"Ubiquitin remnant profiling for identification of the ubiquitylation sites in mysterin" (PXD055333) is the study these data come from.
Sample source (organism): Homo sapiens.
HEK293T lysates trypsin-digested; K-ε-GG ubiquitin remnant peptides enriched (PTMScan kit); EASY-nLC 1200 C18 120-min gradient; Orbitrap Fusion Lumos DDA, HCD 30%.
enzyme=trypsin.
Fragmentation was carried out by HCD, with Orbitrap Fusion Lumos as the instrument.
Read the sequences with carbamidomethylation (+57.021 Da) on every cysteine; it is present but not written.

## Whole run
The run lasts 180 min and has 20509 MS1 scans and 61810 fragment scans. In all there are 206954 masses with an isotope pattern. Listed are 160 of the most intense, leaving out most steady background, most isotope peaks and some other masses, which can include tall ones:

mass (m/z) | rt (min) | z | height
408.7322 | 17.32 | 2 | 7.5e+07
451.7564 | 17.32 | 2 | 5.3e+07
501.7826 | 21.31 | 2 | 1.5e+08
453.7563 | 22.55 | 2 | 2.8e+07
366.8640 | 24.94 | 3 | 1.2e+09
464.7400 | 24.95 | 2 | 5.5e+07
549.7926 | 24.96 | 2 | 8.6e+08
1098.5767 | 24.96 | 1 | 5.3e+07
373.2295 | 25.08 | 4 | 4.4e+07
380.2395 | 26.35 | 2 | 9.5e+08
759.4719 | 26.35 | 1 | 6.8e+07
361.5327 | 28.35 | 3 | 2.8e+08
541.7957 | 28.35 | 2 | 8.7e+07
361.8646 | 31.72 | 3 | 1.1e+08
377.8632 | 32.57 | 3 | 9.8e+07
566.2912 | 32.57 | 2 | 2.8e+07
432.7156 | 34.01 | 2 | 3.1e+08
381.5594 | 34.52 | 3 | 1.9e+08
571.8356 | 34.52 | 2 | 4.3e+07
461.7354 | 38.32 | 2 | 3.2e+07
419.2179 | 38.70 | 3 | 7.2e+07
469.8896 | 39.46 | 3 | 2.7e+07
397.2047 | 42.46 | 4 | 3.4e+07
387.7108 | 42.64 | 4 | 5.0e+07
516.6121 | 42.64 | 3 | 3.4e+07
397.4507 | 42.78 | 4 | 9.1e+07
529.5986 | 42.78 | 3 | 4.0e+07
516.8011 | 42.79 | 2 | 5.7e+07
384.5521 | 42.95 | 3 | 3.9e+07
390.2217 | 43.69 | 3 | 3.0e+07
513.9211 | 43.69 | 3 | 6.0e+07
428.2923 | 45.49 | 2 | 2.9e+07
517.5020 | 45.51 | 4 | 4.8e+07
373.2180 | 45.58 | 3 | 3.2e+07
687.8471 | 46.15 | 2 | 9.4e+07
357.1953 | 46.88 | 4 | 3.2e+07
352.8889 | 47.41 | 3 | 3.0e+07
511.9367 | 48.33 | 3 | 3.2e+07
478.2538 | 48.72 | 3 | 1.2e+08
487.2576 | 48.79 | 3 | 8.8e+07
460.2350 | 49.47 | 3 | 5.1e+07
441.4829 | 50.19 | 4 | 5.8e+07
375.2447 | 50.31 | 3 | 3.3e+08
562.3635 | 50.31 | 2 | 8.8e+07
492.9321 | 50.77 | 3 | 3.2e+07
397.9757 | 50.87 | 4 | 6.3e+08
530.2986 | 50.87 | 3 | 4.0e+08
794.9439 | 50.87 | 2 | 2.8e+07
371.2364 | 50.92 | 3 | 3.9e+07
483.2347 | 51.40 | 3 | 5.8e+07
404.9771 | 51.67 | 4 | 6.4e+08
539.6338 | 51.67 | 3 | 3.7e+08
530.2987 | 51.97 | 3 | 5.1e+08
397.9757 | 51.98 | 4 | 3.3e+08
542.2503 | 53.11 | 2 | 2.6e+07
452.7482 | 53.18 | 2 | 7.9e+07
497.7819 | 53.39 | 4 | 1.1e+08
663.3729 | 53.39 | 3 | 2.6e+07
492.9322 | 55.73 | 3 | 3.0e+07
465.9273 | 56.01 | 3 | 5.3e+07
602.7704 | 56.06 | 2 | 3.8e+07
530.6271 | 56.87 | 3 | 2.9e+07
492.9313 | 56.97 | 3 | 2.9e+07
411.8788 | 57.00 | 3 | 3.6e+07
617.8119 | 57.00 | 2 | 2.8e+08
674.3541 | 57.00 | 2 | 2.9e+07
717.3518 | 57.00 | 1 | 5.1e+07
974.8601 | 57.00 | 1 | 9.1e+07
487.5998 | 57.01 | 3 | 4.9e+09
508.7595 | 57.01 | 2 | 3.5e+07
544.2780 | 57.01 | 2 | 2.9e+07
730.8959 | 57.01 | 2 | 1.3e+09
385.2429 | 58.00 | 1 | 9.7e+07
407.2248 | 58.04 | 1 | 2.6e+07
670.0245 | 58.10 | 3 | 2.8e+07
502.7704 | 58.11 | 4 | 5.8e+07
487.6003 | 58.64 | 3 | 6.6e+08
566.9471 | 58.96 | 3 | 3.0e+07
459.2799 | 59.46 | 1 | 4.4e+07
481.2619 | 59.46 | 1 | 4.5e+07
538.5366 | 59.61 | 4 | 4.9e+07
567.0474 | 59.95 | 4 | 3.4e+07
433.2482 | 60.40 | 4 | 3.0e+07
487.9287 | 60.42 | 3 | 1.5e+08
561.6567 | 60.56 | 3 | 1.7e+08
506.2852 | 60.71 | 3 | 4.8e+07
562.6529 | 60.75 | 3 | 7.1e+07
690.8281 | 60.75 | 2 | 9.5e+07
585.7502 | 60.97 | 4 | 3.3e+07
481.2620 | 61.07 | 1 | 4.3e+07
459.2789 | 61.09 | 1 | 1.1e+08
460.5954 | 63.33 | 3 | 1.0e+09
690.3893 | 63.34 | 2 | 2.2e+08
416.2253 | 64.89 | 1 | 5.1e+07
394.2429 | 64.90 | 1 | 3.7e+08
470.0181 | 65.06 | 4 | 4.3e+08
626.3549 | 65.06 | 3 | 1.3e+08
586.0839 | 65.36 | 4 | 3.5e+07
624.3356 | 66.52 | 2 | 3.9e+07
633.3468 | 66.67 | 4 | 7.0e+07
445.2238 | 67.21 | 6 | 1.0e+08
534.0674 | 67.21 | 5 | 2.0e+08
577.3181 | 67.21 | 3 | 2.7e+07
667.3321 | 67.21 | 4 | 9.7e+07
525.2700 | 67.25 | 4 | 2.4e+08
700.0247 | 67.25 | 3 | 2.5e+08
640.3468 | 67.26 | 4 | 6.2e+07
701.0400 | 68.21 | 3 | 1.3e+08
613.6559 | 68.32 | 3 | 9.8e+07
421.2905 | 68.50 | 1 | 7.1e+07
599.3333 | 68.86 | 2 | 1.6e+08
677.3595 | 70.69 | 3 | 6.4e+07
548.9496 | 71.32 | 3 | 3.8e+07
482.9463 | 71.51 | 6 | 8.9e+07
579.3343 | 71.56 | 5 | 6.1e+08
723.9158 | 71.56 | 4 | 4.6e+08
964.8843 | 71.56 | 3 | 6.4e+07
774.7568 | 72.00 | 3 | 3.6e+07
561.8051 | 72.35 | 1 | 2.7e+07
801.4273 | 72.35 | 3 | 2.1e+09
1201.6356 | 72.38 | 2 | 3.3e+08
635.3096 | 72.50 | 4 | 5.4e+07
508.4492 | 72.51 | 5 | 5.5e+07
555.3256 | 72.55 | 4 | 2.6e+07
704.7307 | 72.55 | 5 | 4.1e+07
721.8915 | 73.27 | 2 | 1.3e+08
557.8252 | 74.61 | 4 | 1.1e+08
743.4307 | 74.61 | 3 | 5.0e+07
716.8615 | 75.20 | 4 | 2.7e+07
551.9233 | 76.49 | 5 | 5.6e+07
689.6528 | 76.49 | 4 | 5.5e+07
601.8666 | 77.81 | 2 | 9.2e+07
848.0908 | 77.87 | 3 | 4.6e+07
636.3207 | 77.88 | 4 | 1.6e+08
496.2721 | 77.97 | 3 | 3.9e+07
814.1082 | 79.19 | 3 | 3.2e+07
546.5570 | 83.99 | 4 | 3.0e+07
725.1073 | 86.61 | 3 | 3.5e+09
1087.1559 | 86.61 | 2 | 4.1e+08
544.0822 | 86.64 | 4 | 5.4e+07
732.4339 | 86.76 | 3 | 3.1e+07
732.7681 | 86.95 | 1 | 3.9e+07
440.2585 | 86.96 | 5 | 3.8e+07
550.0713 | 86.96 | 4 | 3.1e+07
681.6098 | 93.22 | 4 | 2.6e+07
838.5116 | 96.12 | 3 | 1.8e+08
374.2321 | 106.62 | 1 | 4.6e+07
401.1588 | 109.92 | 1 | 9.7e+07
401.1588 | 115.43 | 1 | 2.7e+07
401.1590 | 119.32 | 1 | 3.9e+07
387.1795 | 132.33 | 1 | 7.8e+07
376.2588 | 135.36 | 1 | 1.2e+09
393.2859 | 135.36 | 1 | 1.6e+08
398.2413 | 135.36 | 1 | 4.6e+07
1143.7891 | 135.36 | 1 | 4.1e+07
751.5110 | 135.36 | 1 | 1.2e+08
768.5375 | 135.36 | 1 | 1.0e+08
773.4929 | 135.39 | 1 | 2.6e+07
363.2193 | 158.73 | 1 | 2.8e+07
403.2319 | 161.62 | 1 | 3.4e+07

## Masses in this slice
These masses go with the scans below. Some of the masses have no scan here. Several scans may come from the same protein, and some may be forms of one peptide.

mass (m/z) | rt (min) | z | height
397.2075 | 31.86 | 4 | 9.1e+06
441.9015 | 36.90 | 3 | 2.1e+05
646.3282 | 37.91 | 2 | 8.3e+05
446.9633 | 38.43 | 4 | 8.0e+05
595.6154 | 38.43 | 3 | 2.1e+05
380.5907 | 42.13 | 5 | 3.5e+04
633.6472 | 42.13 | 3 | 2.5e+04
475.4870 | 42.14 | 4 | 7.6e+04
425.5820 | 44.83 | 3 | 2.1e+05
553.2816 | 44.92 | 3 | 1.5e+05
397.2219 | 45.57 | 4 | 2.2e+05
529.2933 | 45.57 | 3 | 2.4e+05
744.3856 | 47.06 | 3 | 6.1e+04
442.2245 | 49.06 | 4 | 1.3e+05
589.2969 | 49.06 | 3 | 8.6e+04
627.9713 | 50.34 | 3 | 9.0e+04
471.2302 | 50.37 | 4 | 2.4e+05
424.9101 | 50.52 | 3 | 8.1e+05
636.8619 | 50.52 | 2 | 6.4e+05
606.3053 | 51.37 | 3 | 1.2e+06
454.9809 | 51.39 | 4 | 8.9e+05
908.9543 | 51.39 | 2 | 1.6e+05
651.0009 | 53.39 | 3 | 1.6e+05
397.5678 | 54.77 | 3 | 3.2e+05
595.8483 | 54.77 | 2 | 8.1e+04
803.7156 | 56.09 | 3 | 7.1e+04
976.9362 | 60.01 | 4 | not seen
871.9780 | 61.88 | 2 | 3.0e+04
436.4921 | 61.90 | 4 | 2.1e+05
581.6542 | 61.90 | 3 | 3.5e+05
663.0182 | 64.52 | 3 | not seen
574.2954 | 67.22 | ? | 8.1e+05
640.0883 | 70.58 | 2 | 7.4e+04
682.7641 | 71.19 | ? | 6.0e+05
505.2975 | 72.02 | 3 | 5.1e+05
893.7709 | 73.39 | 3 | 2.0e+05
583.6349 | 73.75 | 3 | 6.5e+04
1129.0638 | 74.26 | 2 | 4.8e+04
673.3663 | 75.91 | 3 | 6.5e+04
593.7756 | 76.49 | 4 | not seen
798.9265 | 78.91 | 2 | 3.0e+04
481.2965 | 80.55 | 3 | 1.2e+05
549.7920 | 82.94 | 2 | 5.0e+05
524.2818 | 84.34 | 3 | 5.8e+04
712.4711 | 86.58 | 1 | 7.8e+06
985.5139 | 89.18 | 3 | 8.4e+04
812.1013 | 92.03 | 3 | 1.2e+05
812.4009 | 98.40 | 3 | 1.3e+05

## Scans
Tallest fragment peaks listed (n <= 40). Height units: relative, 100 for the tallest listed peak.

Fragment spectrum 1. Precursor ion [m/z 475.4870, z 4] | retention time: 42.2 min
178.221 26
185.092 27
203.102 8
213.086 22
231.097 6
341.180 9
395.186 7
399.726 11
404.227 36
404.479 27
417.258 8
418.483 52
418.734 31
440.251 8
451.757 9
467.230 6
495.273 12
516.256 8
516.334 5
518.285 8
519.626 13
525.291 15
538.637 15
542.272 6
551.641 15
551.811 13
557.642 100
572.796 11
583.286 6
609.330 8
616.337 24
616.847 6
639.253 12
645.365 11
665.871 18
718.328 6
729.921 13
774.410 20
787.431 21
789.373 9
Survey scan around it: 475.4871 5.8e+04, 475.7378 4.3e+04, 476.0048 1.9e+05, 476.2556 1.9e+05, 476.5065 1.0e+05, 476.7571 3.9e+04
Fragment assignments: 639.253 = b5-NH3; 572.796 = y8++; 789.373 = y6; 516.256 = y7++; 395.186 = y6++; 467.230 = y3; 718.328 = y5
First choice: QFHNEVLK(+114.04)AHNEYR (90%)
Source protein: Golgi-associated plant pathogenesis-related protein 1 (GLIPR2, Q9H4G4)

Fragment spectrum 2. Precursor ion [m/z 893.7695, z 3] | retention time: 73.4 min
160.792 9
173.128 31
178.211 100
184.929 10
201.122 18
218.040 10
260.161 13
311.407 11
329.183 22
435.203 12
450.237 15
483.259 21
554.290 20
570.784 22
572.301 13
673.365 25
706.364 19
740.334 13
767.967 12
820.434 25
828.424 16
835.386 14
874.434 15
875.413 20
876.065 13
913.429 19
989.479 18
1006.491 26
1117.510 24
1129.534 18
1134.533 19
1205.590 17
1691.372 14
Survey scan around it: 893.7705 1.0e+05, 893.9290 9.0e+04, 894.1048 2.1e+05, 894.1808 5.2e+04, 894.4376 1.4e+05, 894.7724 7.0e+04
Fragment assignments: none made
First choice: unidentified

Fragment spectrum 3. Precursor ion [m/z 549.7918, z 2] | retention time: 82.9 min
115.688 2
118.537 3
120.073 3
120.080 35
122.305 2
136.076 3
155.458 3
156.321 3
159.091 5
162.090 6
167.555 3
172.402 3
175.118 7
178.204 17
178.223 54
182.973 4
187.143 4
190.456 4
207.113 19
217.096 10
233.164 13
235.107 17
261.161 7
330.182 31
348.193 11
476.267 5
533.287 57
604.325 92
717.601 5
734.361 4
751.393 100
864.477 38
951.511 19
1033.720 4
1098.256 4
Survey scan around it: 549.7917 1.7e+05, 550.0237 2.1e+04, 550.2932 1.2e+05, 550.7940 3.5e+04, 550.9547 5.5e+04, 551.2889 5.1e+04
Fragment assignments: 751.393 = y7; 604.325 = y6; 533.287 = y5; 864.477 = y8; 120.080 = imm F; 330.182 = b3-H2O; 207.113 = a2; 951.511 = y9; 235.107 = b2; 233.164 = internal-LF-CO; 348.193 = b3; 217.096 = b2-H2O; 175.118 = y1; 261.161 = internal-LF; 476.267 = y4; 734.361 = y7-NH3
First choice: FSLFAGGMLR (99%)
Source protein: Transmembrane emp24 domain-containing protein 9 (TMED9, Q9BVK6)

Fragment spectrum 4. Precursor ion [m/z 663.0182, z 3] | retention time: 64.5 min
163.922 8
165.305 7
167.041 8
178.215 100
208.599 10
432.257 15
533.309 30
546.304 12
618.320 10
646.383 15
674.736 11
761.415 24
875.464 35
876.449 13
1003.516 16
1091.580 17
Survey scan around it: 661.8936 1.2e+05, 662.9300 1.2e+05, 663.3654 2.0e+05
Fragment assignments: 875.464 = y8; 533.309 = y5; 761.415 = y7; 1003.516 = y9; 646.383 = y6; 432.257 = y4
First choice: QMK(+114.04)LLQQQNDITGLSR (90%)
Source protein: E3 ubiquitin-protein ligase TRIM33 (TRIM33, Q9UPN9)

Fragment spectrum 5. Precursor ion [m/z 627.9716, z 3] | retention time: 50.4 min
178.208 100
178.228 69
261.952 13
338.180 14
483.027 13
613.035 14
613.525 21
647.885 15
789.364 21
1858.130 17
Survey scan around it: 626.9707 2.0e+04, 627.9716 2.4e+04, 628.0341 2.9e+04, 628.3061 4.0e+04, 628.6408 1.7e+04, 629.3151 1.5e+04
Fragment assignments: 789.364 = y6; 338.180 = y2
First choice: (-17.03)-QFHNEVLK(+114.04)AHNEYR (60%); none of these (40%)
Source protein: Golgi-associated plant pathogenesis-related protein 1 (GLIPR2, Q9H4G4), if the peptide is right

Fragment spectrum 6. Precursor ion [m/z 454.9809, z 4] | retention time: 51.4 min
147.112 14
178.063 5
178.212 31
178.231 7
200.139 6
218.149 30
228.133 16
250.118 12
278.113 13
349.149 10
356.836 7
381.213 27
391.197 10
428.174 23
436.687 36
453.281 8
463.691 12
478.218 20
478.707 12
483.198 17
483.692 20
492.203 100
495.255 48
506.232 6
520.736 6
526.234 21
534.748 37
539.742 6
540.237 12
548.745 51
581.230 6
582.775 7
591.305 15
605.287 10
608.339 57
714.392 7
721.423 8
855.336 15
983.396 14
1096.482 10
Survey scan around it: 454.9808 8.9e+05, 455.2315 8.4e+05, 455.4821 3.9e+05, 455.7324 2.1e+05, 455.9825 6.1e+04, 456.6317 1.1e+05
Fragment assignments: 492.203 = b7++; 608.339 = y5; 548.745 = b8++; 495.255 = y4; 218.149 = y2; 381.213 = y3; 428.174 = b6++; 483.692 = b7-NH3++; 483.198 = b7-H2O++; 228.133 = internal-LN; 855.336 = b6; 983.396 = b7; 147.112 = y1; 278.113 = internal-NY; 540.237 = b8-NH3++; 250.118 = internal-NY-CO; 391.197 = internal-LNY; 1096.482 = b8; 605.287 = b9++; 349.149 = internal-NYA; 721.423 = y6; 200.139 = y2-H2O; 539.742 = b8-H2O++
First choice: CK(+114.04)AEHDQLLLNYAK (99%)
Source protein: Lamin-B1 (LMNB1, P20700)

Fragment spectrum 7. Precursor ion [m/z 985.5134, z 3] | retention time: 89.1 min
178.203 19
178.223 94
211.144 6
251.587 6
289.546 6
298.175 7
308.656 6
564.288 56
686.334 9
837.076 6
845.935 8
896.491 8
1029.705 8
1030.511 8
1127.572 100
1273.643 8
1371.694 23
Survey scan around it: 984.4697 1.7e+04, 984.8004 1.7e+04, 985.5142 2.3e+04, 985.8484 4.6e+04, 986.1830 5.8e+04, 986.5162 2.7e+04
Fragment assignments: 1127.572 = y10; 564.288 = y10++; 1371.694 = y12; 1030.511 = y9; 298.175 = b3; 211.144 = internal-LP
First choice: SLPLPNDK(+114.04)TLLYNPFPPTNESDVIR (60%); none of these (40%)
Source protein: U3 small nucleolar RNA-associated protein 4 homolog (UTP4, Q969X6), if the peptide is right

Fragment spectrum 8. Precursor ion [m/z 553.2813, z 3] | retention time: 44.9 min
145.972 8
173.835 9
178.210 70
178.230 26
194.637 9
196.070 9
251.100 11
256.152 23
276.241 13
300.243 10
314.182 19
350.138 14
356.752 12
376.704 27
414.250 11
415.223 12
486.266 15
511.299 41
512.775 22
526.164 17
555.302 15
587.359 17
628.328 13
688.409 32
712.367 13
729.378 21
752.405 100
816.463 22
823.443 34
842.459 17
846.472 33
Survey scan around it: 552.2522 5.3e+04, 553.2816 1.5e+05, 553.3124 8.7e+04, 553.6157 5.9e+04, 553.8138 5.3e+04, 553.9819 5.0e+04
Fragment assignments: 752.405 = y8; 511.299 = y5; 823.443 = y9; 376.704 = y8++; 256.152 = y5++; 486.266 = internal-ATAK(+114.04); 350.138 = b3; 414.250 = y4
First choice: ADYATAK(+114.04)APGSPAAPR (90%)
Source protein: Neural proliferation differentiation and control protein 1 (NPDC1, Q9NQX5)

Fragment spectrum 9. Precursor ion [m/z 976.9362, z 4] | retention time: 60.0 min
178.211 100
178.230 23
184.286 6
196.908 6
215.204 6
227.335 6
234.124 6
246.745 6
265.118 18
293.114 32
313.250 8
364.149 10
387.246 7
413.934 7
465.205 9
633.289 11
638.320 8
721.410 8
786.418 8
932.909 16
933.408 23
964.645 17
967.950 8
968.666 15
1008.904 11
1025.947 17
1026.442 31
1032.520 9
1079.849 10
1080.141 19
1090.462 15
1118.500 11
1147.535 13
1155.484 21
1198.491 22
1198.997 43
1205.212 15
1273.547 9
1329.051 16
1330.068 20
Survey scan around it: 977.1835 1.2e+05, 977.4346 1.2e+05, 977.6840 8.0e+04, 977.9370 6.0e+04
Fragment assignments: 1198.997 = y22++ iso1; 293.114 = b2; 1026.442 = y19++ iso1; 933.408 = y17++ iso1; 1198.491 = y22++; 265.118 = a2; 1025.947 = y19++; 932.909 = y17++; 1329.051 = y24++; 1090.462 = y20++; 1118.500 = y29+++; 633.289 = b6-H2O; 364.149 = b3; 465.205 = b4; 1032.520 = y10; 638.320 = y12++; 721.410 = y7
First choice: YEATSVQQK(+114.04)VNFSEEGETEEDDQDSSHSSVTTVK (90%)
Source protein: Torsin-1A-interacting protein 1 (TOR1AIP1, Q5JTV8)

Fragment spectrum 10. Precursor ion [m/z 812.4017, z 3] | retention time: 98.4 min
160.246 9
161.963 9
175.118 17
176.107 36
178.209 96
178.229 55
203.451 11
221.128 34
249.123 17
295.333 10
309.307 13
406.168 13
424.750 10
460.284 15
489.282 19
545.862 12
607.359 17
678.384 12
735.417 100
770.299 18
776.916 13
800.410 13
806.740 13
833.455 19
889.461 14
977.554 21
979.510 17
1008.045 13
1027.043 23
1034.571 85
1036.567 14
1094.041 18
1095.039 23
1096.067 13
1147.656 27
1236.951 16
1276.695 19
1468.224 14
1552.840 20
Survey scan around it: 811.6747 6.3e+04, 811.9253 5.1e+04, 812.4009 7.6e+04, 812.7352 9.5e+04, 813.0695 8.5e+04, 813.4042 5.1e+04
Fragment assignments: 735.417 = y7; 1034.571 = y9; 221.128 = a2; 1147.656 = y10; 977.554 = y8; 1552.840 = y13; 489.282 = y8++; 1276.695 = y11; 833.455 = y14++; 770.299 = b6; 1094.041 = y18++; 175.118 = y1; 249.123 = b2; 607.359 = y5; 460.284 = y4; 776.916 = y13++; 806.740 = parent-NH3+++; 678.384 = y6
First choice: FTDDYQLFEELGK(+114.04)GAFSVVR (99%)
Source protein: Calcium/calmodulin-dependent protein kinase type II subunit gamma (CAMK2G, Q13555)

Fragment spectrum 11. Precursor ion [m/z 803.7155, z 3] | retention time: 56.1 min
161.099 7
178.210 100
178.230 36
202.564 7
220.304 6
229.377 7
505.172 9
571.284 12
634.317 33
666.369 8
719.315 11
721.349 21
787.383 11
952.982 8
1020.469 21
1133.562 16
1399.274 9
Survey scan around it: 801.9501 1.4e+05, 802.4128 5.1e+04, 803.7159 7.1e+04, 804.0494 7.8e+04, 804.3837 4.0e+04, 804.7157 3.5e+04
Fragment assignments: 634.317 = y6; 721.349 = y7; 1020.469 = y10; 1133.562 = y11; 787.383 = y14-H2O++; 505.172 = b4; 952.982 = y17++
First choice: M(+15.99)QNDSILK(+114.04)SELGNQSPSTSSR (90%)
Source protein: Torsin-1A-interacting protein 1 (TOR1AIP1, Q5JTV8)

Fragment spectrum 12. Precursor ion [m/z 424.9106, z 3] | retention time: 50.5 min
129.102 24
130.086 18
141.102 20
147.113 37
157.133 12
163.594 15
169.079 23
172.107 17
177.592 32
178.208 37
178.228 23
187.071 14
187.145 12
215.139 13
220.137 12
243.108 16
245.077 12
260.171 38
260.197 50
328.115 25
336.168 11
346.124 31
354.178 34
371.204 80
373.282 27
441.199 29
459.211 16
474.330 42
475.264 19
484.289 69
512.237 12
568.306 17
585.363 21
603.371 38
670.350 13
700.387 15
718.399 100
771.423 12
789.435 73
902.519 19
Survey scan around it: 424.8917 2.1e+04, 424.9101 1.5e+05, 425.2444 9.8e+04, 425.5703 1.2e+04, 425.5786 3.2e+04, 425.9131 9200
Fragment assignments: 718.399 = y6; 371.204 = b2; 789.435 = y7; 484.289 = b3; 260.197 = y2; 474.330 = y4; 603.371 = y5; 147.113 = y1; 354.178 = b2-NH3; 177.592 = b2-NH3++; 346.124 = internal-DET; 373.282 = y3; 328.115 = internal-DET-H2O; 129.102 = y1-H2O; 585.363 = y5-H2O; 902.519 = y8; 130.086 = y1-NH3; 459.211 = internal-DETL; 700.387 = y6-H2O; 187.071 = internal-AD; 215.139 = internal-TL; 670.350 = b5; 771.423 = y7-H2O; 245.077 = internal-DE; 187.145 = y3++
First choice: K(+114.04)QLADETLLK (99%)
Source protein: Lamin-B1 (LMNB1, P20700)

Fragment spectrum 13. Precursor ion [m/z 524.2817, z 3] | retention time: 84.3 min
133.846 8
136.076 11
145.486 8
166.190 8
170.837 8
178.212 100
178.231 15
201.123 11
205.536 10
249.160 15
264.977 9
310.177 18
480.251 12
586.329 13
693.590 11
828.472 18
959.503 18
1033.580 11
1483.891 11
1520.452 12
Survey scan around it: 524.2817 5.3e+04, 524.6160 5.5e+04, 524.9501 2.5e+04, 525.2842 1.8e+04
Fragment assignments: 828.472 = y5; 959.503 = y6; 310.177 = y2; 586.329 = y4; 480.251 = y6++; 136.076 = imm Y
First choice: NGVDLLMK(+114.04)YIYK (90%)
Source protein: Actin-related protein 2/3 complex subunit 5 (ARPC5, O15511) (or a close relative)

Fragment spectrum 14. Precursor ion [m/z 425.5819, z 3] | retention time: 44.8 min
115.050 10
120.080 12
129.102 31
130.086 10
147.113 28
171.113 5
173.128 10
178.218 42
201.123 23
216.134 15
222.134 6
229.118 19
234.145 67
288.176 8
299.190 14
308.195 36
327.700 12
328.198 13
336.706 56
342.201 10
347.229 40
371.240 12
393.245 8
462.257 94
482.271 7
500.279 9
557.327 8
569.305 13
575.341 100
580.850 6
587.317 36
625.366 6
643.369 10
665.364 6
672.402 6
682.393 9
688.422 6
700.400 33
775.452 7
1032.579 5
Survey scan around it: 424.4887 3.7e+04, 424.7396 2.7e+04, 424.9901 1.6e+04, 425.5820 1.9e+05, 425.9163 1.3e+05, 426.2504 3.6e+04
Fragment assignments: 575.341 = y5; 462.257 = y4; 234.145 = y2; 347.229 = y3; 587.317 = b4; 700.400 = b5; 129.102 = y1-H2O; 147.113 = y1; 201.123 = internal-SI; 229.118 = internal-LD; 216.134 = y2-H2O; 569.305 = b4-H2O; 371.240 = b2; 130.086 = y1-NH3; 173.128 = internal-SI-CO; 342.201 = internal-ILD; 500.279 = b3; 682.393 = b5-H2O; 288.176 = y5++; 557.327 = y5-H2O; 775.452 = y7; 482.271 = b3-H2O; 672.402 = a5; 688.422 = y6; 1032.579 = y9
First choice: K(+114.04)KESILDLSK (80%); KK(+114.04)ESILDLSK (20%)
Source protein: U6 snRNA-associated Sm-like protein LSm7 (LSM7, Q9UK45)

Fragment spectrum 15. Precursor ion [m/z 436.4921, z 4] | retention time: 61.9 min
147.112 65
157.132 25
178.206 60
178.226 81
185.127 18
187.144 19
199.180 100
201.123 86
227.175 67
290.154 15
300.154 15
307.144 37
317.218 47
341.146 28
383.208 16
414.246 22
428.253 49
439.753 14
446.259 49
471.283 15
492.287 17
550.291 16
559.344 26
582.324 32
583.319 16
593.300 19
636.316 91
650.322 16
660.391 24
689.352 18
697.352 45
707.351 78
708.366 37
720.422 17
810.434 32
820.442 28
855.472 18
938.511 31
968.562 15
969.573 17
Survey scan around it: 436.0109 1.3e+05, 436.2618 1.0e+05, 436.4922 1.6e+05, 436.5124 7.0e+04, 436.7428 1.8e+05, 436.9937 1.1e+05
Fragment assignments: 636.316 = y4; 201.123 = a2; 707.351 = y5; 147.112 = y1; 697.352 = b6; 307.144 = y2; 810.434 = b7; 820.442 = y6; 341.146 = internal-PEN; 689.352 = y5-H2O; 583.319 = b5
First choice: DLKPENLLLASK(+114.04)CK (99%)
Source protein: Calcium/calmodulin-dependent protein kinase type II subunit gamma (CAMK2G, Q13555) (or a close relative)

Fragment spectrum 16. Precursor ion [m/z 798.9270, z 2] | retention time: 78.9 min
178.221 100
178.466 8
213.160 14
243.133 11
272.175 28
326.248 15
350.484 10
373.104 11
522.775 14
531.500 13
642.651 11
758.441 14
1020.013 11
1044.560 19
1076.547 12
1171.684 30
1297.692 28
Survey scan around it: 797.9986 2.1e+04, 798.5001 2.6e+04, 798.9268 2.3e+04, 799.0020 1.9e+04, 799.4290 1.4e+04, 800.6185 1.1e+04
Fragment assignments: 272.175 = y2; 1044.560 = y10; 522.775 = y10++; 243.133 = b2
First choice: ELRGPSEKATAGQPR (50%); none of these (50%)
Source protein: Probable G-protein coupled receptor 142 (GPR142, Q7Z601), if the peptide is right

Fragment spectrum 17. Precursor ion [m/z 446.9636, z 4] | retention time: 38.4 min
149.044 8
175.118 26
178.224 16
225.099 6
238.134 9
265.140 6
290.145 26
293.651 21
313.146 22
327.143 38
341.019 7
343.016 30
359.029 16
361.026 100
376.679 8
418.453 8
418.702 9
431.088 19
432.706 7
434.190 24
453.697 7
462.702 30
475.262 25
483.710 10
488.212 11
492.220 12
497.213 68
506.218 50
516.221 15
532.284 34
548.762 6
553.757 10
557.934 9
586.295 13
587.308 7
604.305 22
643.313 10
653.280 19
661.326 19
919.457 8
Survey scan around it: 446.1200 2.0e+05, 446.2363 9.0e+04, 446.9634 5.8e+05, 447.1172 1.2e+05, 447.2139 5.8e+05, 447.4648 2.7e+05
Fragment assignments: 497.213 = b9-H2O++; 506.218 = b9++; 327.143 = b5++; 532.284 = y3; 462.702 = b8++; 290.145 = y2; 175.118 = y1; 434.190 = b7++; 661.326 = y4; 653.280 = b5; 516.221 = b4; 643.313 = y4-H2O; 553.757 = b10-H2O++; 376.679 = b6++; 453.697 = b8-H2O++; 225.099 = b2
First choice: HSQYHVDGSLEK(+114.04)DR (99%)
Source protein: Serine/threonine-protein phosphatase PGAM5, mitochondrial (PGAM5, Q96HS1)

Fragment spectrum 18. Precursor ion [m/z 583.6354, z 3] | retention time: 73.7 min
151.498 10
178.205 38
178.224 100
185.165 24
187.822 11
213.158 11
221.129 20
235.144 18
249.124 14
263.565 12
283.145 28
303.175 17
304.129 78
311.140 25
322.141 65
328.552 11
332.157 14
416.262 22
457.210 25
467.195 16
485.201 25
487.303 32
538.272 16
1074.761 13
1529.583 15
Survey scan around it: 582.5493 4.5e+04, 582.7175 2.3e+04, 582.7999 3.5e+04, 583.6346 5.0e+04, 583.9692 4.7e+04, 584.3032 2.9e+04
Fragment assignments: 487.303 = y5; 185.165 = a2; 416.262 = y4; 303.175 = y3; 213.158 = b2
First choice: VIK(+114.04)FCGWEQALGAR (90%)
Source protein: ATP-binding cassette sub-family C member 10 (ABCC10, Q5T3U5)

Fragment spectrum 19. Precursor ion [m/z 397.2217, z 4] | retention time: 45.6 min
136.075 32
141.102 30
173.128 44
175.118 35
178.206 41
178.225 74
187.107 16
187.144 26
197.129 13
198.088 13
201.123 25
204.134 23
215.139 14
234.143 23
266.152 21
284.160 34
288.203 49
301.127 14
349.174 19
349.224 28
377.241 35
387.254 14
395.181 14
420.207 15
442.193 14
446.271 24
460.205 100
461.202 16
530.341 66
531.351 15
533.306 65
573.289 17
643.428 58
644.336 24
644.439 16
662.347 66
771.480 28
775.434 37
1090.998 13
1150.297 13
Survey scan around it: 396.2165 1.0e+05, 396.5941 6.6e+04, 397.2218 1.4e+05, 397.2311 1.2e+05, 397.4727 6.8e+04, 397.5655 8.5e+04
Fragment assignments: 460.205 = b4; 530.341 = y3; 643.428 = y4; 288.203 = y2; 175.118 = y1; 771.480 = y5; 573.289 = b5; 442.193 = b4-H2O
First choice: KESDLNGAQIK(+114.04)LR (99%)
Source protein: Lamin-B1 (LMNB1, P20700)

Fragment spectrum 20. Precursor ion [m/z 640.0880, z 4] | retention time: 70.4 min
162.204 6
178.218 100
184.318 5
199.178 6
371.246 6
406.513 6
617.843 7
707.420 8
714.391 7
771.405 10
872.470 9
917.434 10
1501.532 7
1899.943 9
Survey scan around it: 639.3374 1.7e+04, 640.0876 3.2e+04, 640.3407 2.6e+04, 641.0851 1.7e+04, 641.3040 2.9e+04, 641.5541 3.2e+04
Fragment assignments: 771.405 = y7; 917.434 = b9; 872.470 = y8; 707.420 = y7-CH4SO; 714.391 = y6; 371.246 = y3
First choice: KGDSSAEELK(+114.04)LATQLTGPVM(+15.99)PVR (40%); K(+114.04)GDSSAEELKLATQLTGPVM(+15.99)PVR (20%); none of these (40%)
Source protein: Large ribosomal subunit protein eL13 (RPL13, P26373), if the peptide is right

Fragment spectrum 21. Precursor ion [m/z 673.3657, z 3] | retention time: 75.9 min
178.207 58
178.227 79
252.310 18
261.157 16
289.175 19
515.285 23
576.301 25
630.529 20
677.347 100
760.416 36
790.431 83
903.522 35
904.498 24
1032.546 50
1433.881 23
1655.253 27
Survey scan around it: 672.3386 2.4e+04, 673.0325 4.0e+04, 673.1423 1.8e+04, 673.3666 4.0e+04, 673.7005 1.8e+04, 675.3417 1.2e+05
Fragment assignments: 677.347 = y6; 790.431 = y7; 1032.546 = y9; 903.522 = y8; 576.301 = y5
First choice: KDDALSLK(+114.04)ELITEAQTK at M+1 (65%); K(+114.04)DDALSLKELITEAQTK at M+1 (25%)
Source protein: Nucleolar MIF4G domain-containing protein 1 (NOM1, Q5C9Z4)

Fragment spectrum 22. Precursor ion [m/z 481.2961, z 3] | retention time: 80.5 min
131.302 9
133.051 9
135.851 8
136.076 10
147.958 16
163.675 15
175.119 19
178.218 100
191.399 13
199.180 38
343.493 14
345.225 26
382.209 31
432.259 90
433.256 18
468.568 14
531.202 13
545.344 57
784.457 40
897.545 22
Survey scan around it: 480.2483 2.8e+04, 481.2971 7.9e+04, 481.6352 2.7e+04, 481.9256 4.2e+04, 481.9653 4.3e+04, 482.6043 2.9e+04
Fragment assignments: 432.259 = y4; 545.344 = y5; 784.457 = b6; 345.225 = y3; 897.545 = b7; 175.119 = y1
First choice: VK(+114.04)LVTELLSGIR (90%)
Source protein: ATP-binding cassette sub-family C member 10 (ABCC10, Q5T3U5)

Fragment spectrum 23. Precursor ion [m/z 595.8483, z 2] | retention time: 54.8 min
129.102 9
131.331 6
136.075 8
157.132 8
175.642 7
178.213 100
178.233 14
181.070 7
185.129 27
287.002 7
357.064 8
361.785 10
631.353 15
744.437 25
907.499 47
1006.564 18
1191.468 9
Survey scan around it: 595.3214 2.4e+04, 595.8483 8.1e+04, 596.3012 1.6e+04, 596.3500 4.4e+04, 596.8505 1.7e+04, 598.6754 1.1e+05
Fragment assignments: 907.499 = y6; 185.129 = b2; 744.437 = y5; 1006.564 = y7; 631.353 = y4; 136.075 = imm Y; 157.132 = a2
First choice: LAVYIDK(+114.04)VR (99%)
Source protein: Lamin-B1 (LMNB1, P20700)

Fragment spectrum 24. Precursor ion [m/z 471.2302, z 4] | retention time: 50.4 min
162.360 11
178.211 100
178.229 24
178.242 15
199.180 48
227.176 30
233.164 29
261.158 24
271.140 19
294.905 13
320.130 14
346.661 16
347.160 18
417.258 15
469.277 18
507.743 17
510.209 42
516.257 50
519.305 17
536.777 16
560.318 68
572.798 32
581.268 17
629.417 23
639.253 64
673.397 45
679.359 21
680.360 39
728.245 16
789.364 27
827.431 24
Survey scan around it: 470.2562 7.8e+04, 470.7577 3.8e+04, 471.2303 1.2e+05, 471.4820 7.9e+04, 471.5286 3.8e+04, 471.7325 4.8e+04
Relative to scan 1, this peptide measures about 17.03 Da lighter. The peaks in common include scan 1's y6, y7++ and y8++.
Fragment assignments: 639.253 = b5; 516.257 = y7++; 510.209 = b4; 572.798 = y8++; 789.364 = y6; 507.743 = y7-NH3++; 581.268 = y4; 320.130 = b5++
First choice: (-17.03)-QFHNEVLK(+114.04)AHNEYR (90%)
Source protein: Golgi-associated plant pathogenesis-related protein 1 (GLIPR2, Q9H4G4)

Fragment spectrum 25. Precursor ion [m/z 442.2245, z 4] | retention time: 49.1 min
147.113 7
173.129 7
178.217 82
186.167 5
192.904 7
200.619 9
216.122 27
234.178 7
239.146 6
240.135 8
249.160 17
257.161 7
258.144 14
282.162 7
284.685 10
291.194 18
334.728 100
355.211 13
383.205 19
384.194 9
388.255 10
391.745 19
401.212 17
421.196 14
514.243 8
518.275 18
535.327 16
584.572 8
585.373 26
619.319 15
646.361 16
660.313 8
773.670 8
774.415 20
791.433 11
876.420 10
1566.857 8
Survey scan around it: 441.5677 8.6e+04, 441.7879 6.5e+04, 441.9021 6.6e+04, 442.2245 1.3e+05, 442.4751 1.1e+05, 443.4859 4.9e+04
Fragment assignments: 518.275 = y4; 249.160 = a2; 619.319 = y5; 355.211 = y3; 876.420 = y7; 147.113 = y1
First choice: LYK(+114.04)EELEQTYHAK (90%)
Source protein: Lamin-B1 (LMNB1, P20700)

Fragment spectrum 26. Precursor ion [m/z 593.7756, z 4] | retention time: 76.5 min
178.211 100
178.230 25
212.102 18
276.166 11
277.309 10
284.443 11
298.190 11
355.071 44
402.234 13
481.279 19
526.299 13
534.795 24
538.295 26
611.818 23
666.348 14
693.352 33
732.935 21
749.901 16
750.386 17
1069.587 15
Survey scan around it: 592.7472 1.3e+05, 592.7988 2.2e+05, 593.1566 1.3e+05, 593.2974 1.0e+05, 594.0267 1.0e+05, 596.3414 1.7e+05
Fragment assignments: 693.352 = y10++; 538.295 = y8++; 611.818 = y9++; 749.901 = y11++; 402.234 = y4
First choice: ADQEGDEELYFHFK(+114.04)FPGTK (90%)
Source protein: Ephrin type-A receptor 7 (EPHA7, Q15375)

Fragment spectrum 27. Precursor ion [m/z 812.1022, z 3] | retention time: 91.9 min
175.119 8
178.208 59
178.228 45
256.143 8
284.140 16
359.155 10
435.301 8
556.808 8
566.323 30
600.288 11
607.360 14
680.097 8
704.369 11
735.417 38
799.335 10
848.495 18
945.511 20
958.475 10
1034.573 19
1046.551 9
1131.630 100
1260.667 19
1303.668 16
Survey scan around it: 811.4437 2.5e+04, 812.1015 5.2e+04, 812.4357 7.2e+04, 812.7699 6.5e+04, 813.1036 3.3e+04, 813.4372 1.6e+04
Fragment assignments: 1131.630 = y9; 735.417 = y6; 566.323 = y9++; 945.511 = b9; 1034.573 = y8; 1260.667 = y10; 848.495 = y7; 284.140 = internal-PW; 1303.668 = b12; 607.360 = y5; 704.369 = b6; 359.155 = internal-TQE; 1046.551 = b10; 175.119 = y1; 256.143 = internal-PW-CO
First choice: GLSK(+114.04)GFGLATQEPWIQFATIR (99%)
Source protein: ATP-binding cassette sub-family C member 10 (ABCC10, Q5T3U5)

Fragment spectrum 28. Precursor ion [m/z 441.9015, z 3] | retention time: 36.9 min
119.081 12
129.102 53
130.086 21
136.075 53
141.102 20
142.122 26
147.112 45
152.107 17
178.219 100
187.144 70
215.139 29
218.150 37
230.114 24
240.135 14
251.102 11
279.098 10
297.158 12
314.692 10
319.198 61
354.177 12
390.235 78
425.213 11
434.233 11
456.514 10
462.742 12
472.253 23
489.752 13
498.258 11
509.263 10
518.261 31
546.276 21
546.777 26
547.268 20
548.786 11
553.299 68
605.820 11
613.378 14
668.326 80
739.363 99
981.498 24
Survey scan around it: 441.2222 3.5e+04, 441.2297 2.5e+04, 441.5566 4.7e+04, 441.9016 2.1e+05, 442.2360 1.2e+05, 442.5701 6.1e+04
Fragment assignments: 739.363 = y7; 668.326 = y6; 390.235 = y4; 187.144 = a2; 553.299 = y5; 319.198 = y3; 136.075 = imm Y; 129.102 = y1-H2O; 147.112 = y1; 218.150 = y2; 215.139 = b2; 546.777 = y9-H2O++ iso1; 981.498 = y8; 230.114 = internal-TQ; 472.253 = internal-TQK(+114.04); 130.086 = y1-NH3; 546.276 = y9-H2O++; 251.102 = internal-DY-CO; 279.098 = internal-DY
First choice: LTQK(+114.04)ADYATAK (99%)
Source protein: Neural proliferation differentiation and control protein 1 (NPDC1, Q9NQX5)

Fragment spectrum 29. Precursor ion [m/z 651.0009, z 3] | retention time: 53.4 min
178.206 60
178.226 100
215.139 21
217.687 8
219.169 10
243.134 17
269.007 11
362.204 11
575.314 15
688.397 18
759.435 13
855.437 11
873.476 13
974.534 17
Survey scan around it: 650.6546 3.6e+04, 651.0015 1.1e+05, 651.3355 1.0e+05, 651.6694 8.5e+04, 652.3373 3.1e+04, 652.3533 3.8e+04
Fragment assignments: 215.139 = a2; 688.397 = y6; 243.134 = b2; 974.534 = y9; 575.314 = y5; 759.435 = y7; 873.476 = y8; 362.204 = y3
First choice: LESFNGSK(+114.04)TNALNVSQK (90%)
Source protein: BRISC and BRCA1-A complex member 1 (BABAM1, Q9NWV8)

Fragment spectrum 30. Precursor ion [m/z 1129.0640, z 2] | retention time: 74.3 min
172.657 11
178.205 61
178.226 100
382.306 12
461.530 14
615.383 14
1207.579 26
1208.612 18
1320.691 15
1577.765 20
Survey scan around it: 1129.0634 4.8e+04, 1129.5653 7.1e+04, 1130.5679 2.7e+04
Fragment assignments: 1207.579 = y8; 1577.765 = y11; 1320.691 = y9
First choice: (-17.03)-QLVEQVEQIQK(+114.04)EQNYQR (60%); none of these (40%)
Source protein: Transmembrane emp24 domain-containing protein 9 (TMED9, Q9BVK6), if the peptide is right

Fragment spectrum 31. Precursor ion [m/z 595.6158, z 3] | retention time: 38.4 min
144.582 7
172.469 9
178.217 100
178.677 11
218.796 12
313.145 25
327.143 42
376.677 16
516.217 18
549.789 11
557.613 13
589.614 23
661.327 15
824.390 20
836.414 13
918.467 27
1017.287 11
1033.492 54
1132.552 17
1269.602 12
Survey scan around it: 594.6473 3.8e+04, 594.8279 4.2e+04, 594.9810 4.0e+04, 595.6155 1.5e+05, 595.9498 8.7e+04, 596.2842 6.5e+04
Same neutral mass as scan 17, at another charge and at about the same time. The peaks in common include scan 17's b4, b5++, b6++ and y4.
Fragment assignments: 1033.492 = y8; 327.143 = b5++; 918.467 = y7; 589.614 = parent-H2O+++; 824.390 = y13++; 516.217 = b4; 1132.552 = y9; 376.677 = b6++; 661.327 = y4
First choice: HSQYHVDGSLEK(+114.04)DR (90%)
Source protein: Serine/threonine-protein phosphatase PGAM5, mitochondrial (PGAM5, Q96HS1)

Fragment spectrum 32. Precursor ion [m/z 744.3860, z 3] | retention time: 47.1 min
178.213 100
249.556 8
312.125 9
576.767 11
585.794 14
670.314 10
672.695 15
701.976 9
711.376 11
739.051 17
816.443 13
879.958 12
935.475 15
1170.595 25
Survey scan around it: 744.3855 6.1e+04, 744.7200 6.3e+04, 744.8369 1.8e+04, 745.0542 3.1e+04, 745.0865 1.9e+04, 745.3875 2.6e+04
Fragment assignments: none made
First choice: not identified

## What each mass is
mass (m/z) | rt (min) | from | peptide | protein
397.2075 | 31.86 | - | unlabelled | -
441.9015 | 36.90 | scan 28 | LTQK(+114.04)ADYATAK | NPDC1
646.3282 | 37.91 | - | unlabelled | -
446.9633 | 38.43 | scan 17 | HSQYHVDGSLEK(+114.04)DR | PGAM5
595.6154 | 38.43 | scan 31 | HSQYHVDGSLEK(+114.04)DR | PGAM5
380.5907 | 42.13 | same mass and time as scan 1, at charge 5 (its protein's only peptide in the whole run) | QFHNEVLK(+114.04)AHNEYR | GLIPR2 (rests on one peptide)
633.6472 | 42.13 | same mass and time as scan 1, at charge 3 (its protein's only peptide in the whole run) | QFHNEVLK(+114.04)AHNEYR | GLIPR2 (rests on one peptide)
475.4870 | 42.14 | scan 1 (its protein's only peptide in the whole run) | QFHNEVLK(+114.04)AHNEYR | GLIPR2 (rests on one peptide)
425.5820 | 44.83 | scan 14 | K(+114.04)KESILDLSK (site uncertain) | LSM7
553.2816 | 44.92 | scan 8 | ADYATAK(+114.04)APGSPAAPR | NPDC1
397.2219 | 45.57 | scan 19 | KESDLNGAQIK(+114.04)LR | LMNB1
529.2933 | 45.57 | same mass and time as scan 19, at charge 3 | KESDLNGAQIK(+114.04)LR | LMNB1
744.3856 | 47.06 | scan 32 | unlabelled | -
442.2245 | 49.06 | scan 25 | LYK(+114.04)EELEQTYHAK | LMNB1
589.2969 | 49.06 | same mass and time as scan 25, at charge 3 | LYK(+114.04)EELEQTYHAK | LMNB1
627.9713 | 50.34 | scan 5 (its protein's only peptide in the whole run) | (-17.03)-QFHNEVLK(+114.04)AHNEYR (uncertain) | GLIPR2, if the peptide is right (rests on one peptide)
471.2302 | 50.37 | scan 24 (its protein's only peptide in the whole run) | (-17.03)-QFHNEVLK(+114.04)AHNEYR | GLIPR2 (rests on one peptide)
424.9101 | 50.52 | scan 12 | K(+114.04)QLADETLLK | LMNB1
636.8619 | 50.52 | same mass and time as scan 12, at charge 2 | K(+114.04)QLADETLLK | LMNB1
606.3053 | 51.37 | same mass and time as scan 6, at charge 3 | CK(+114.04)AEHDQLLLNYAK | LMNB1
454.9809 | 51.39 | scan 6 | CK(+114.04)AEHDQLLLNYAK | LMNB1
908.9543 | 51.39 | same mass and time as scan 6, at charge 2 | CK(+114.04)AEHDQLLLNYAK | LMNB1
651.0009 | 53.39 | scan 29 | LESFNGSK(+114.04)TNALNVSQK | BABAM1
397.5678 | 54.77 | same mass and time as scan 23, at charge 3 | LAVYIDK(+114.04)VR | LMNB1
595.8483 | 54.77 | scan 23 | LAVYIDK(+114.04)VR | LMNB1
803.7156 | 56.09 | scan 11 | M(+15.99)QNDSILK(+114.04)SELGNQSPSTSSR | TOR1AIP1
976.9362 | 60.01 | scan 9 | YEATSVQQK(+114.04)VNFSEEGETEEDDQDSSHSSVTTVK | TOR1AIP1
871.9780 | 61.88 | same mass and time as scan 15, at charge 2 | DLKPENLLLASK(+114.04)CK | CAMK2G (or a close relative)
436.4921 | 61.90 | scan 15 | DLKPENLLLASK(+114.04)CK | CAMK2G (or a close relative)
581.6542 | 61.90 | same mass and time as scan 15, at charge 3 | DLKPENLLLASK(+114.04)CK | CAMK2G (or a close relative)
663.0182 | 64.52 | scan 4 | QMK(+114.04)LLQQQNDITGLSR | TRIM33
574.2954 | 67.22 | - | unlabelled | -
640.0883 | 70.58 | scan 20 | KGDSSAEELK(+114.04)LATQLTGPVM(+15.99)PVR (only a guess) | RPL13, if the peptide is right
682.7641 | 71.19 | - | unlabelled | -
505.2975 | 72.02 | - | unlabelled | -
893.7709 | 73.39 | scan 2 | unlabelled | -
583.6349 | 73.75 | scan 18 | VIK(+114.04)FCGWEQALGAR | ABCC10
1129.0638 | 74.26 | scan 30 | (-17.03)-QLVEQVEQIQK(+114.04)EQNYQR (uncertain) | TMED9, if the peptide is right
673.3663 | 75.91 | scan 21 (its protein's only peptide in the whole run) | KDDALSLK(+114.04)ELITEAQTK at M+1 (site uncertain) | NOM1 (rests on one peptide)
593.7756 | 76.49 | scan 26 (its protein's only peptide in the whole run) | ADQEGDEELYFHFK(+114.04)FPGTK | EPHA7 (rests on one peptide)
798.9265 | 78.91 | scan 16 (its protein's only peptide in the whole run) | ELRGPSEKATAGQPR (uncertain) | GPR142, if the peptide is right (rests on one peptide)
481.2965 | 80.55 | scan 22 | VK(+114.04)LVTELLSGIR | ABCC10
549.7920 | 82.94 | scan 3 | FSLFAGGMLR | TMED9
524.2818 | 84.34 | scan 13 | NGVDLLMK(+114.04)YIYK | ARPC5 (or a close relative)
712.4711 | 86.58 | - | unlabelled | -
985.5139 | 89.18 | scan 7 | SLPLPNDK(+114.04)TLLYNPFPPTNESDVIR (uncertain) | UTP4, if the peptide is right
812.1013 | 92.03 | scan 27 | GLSK(+114.04)GFGLATQEPWIQFATIR | ABCC10
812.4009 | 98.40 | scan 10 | FTDDYQLFEELGK(+114.04)GAFSVVR | CAMK2G

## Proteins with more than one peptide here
- Scans 6, 12, 19, 23 and 25: 5 peptides of Lamin-B1 (LMNB1, P20700). These scans cover residues 43-51, 110-136, 182-191 and 259-271 of its 586 residues.
- Scans 8 and 28: 2 peptides of Neural proliferation differentiation and control protein 1 (NPDC1, Q9NQX5). These scans cover residues 215-234 of its 325 residues.
- Scans 9 and 11: 2 peptides of Torsin-1A-interacting protein 1 (TOR1AIP1, Q5JTV8). These scans cover residues 203-236 and 301-321 of its 583 residues.
- Scans 10 and 15: 2 peptides of Calcium/calmodulin-dependent protein kinase type II subunit gamma (CAMK2G, Q13555). These scans cover residues 10-29 and 136-149 of its 558 residues. 1 of the peptides could also come from a close relative.
- Scans 18, 22 and 27: 3 peptides of ATP-binding cassette sub-family C member 10 (ABCC10, Q5T3U5). These scans cover residues 459-484 and 661-681 of its 1492 residues.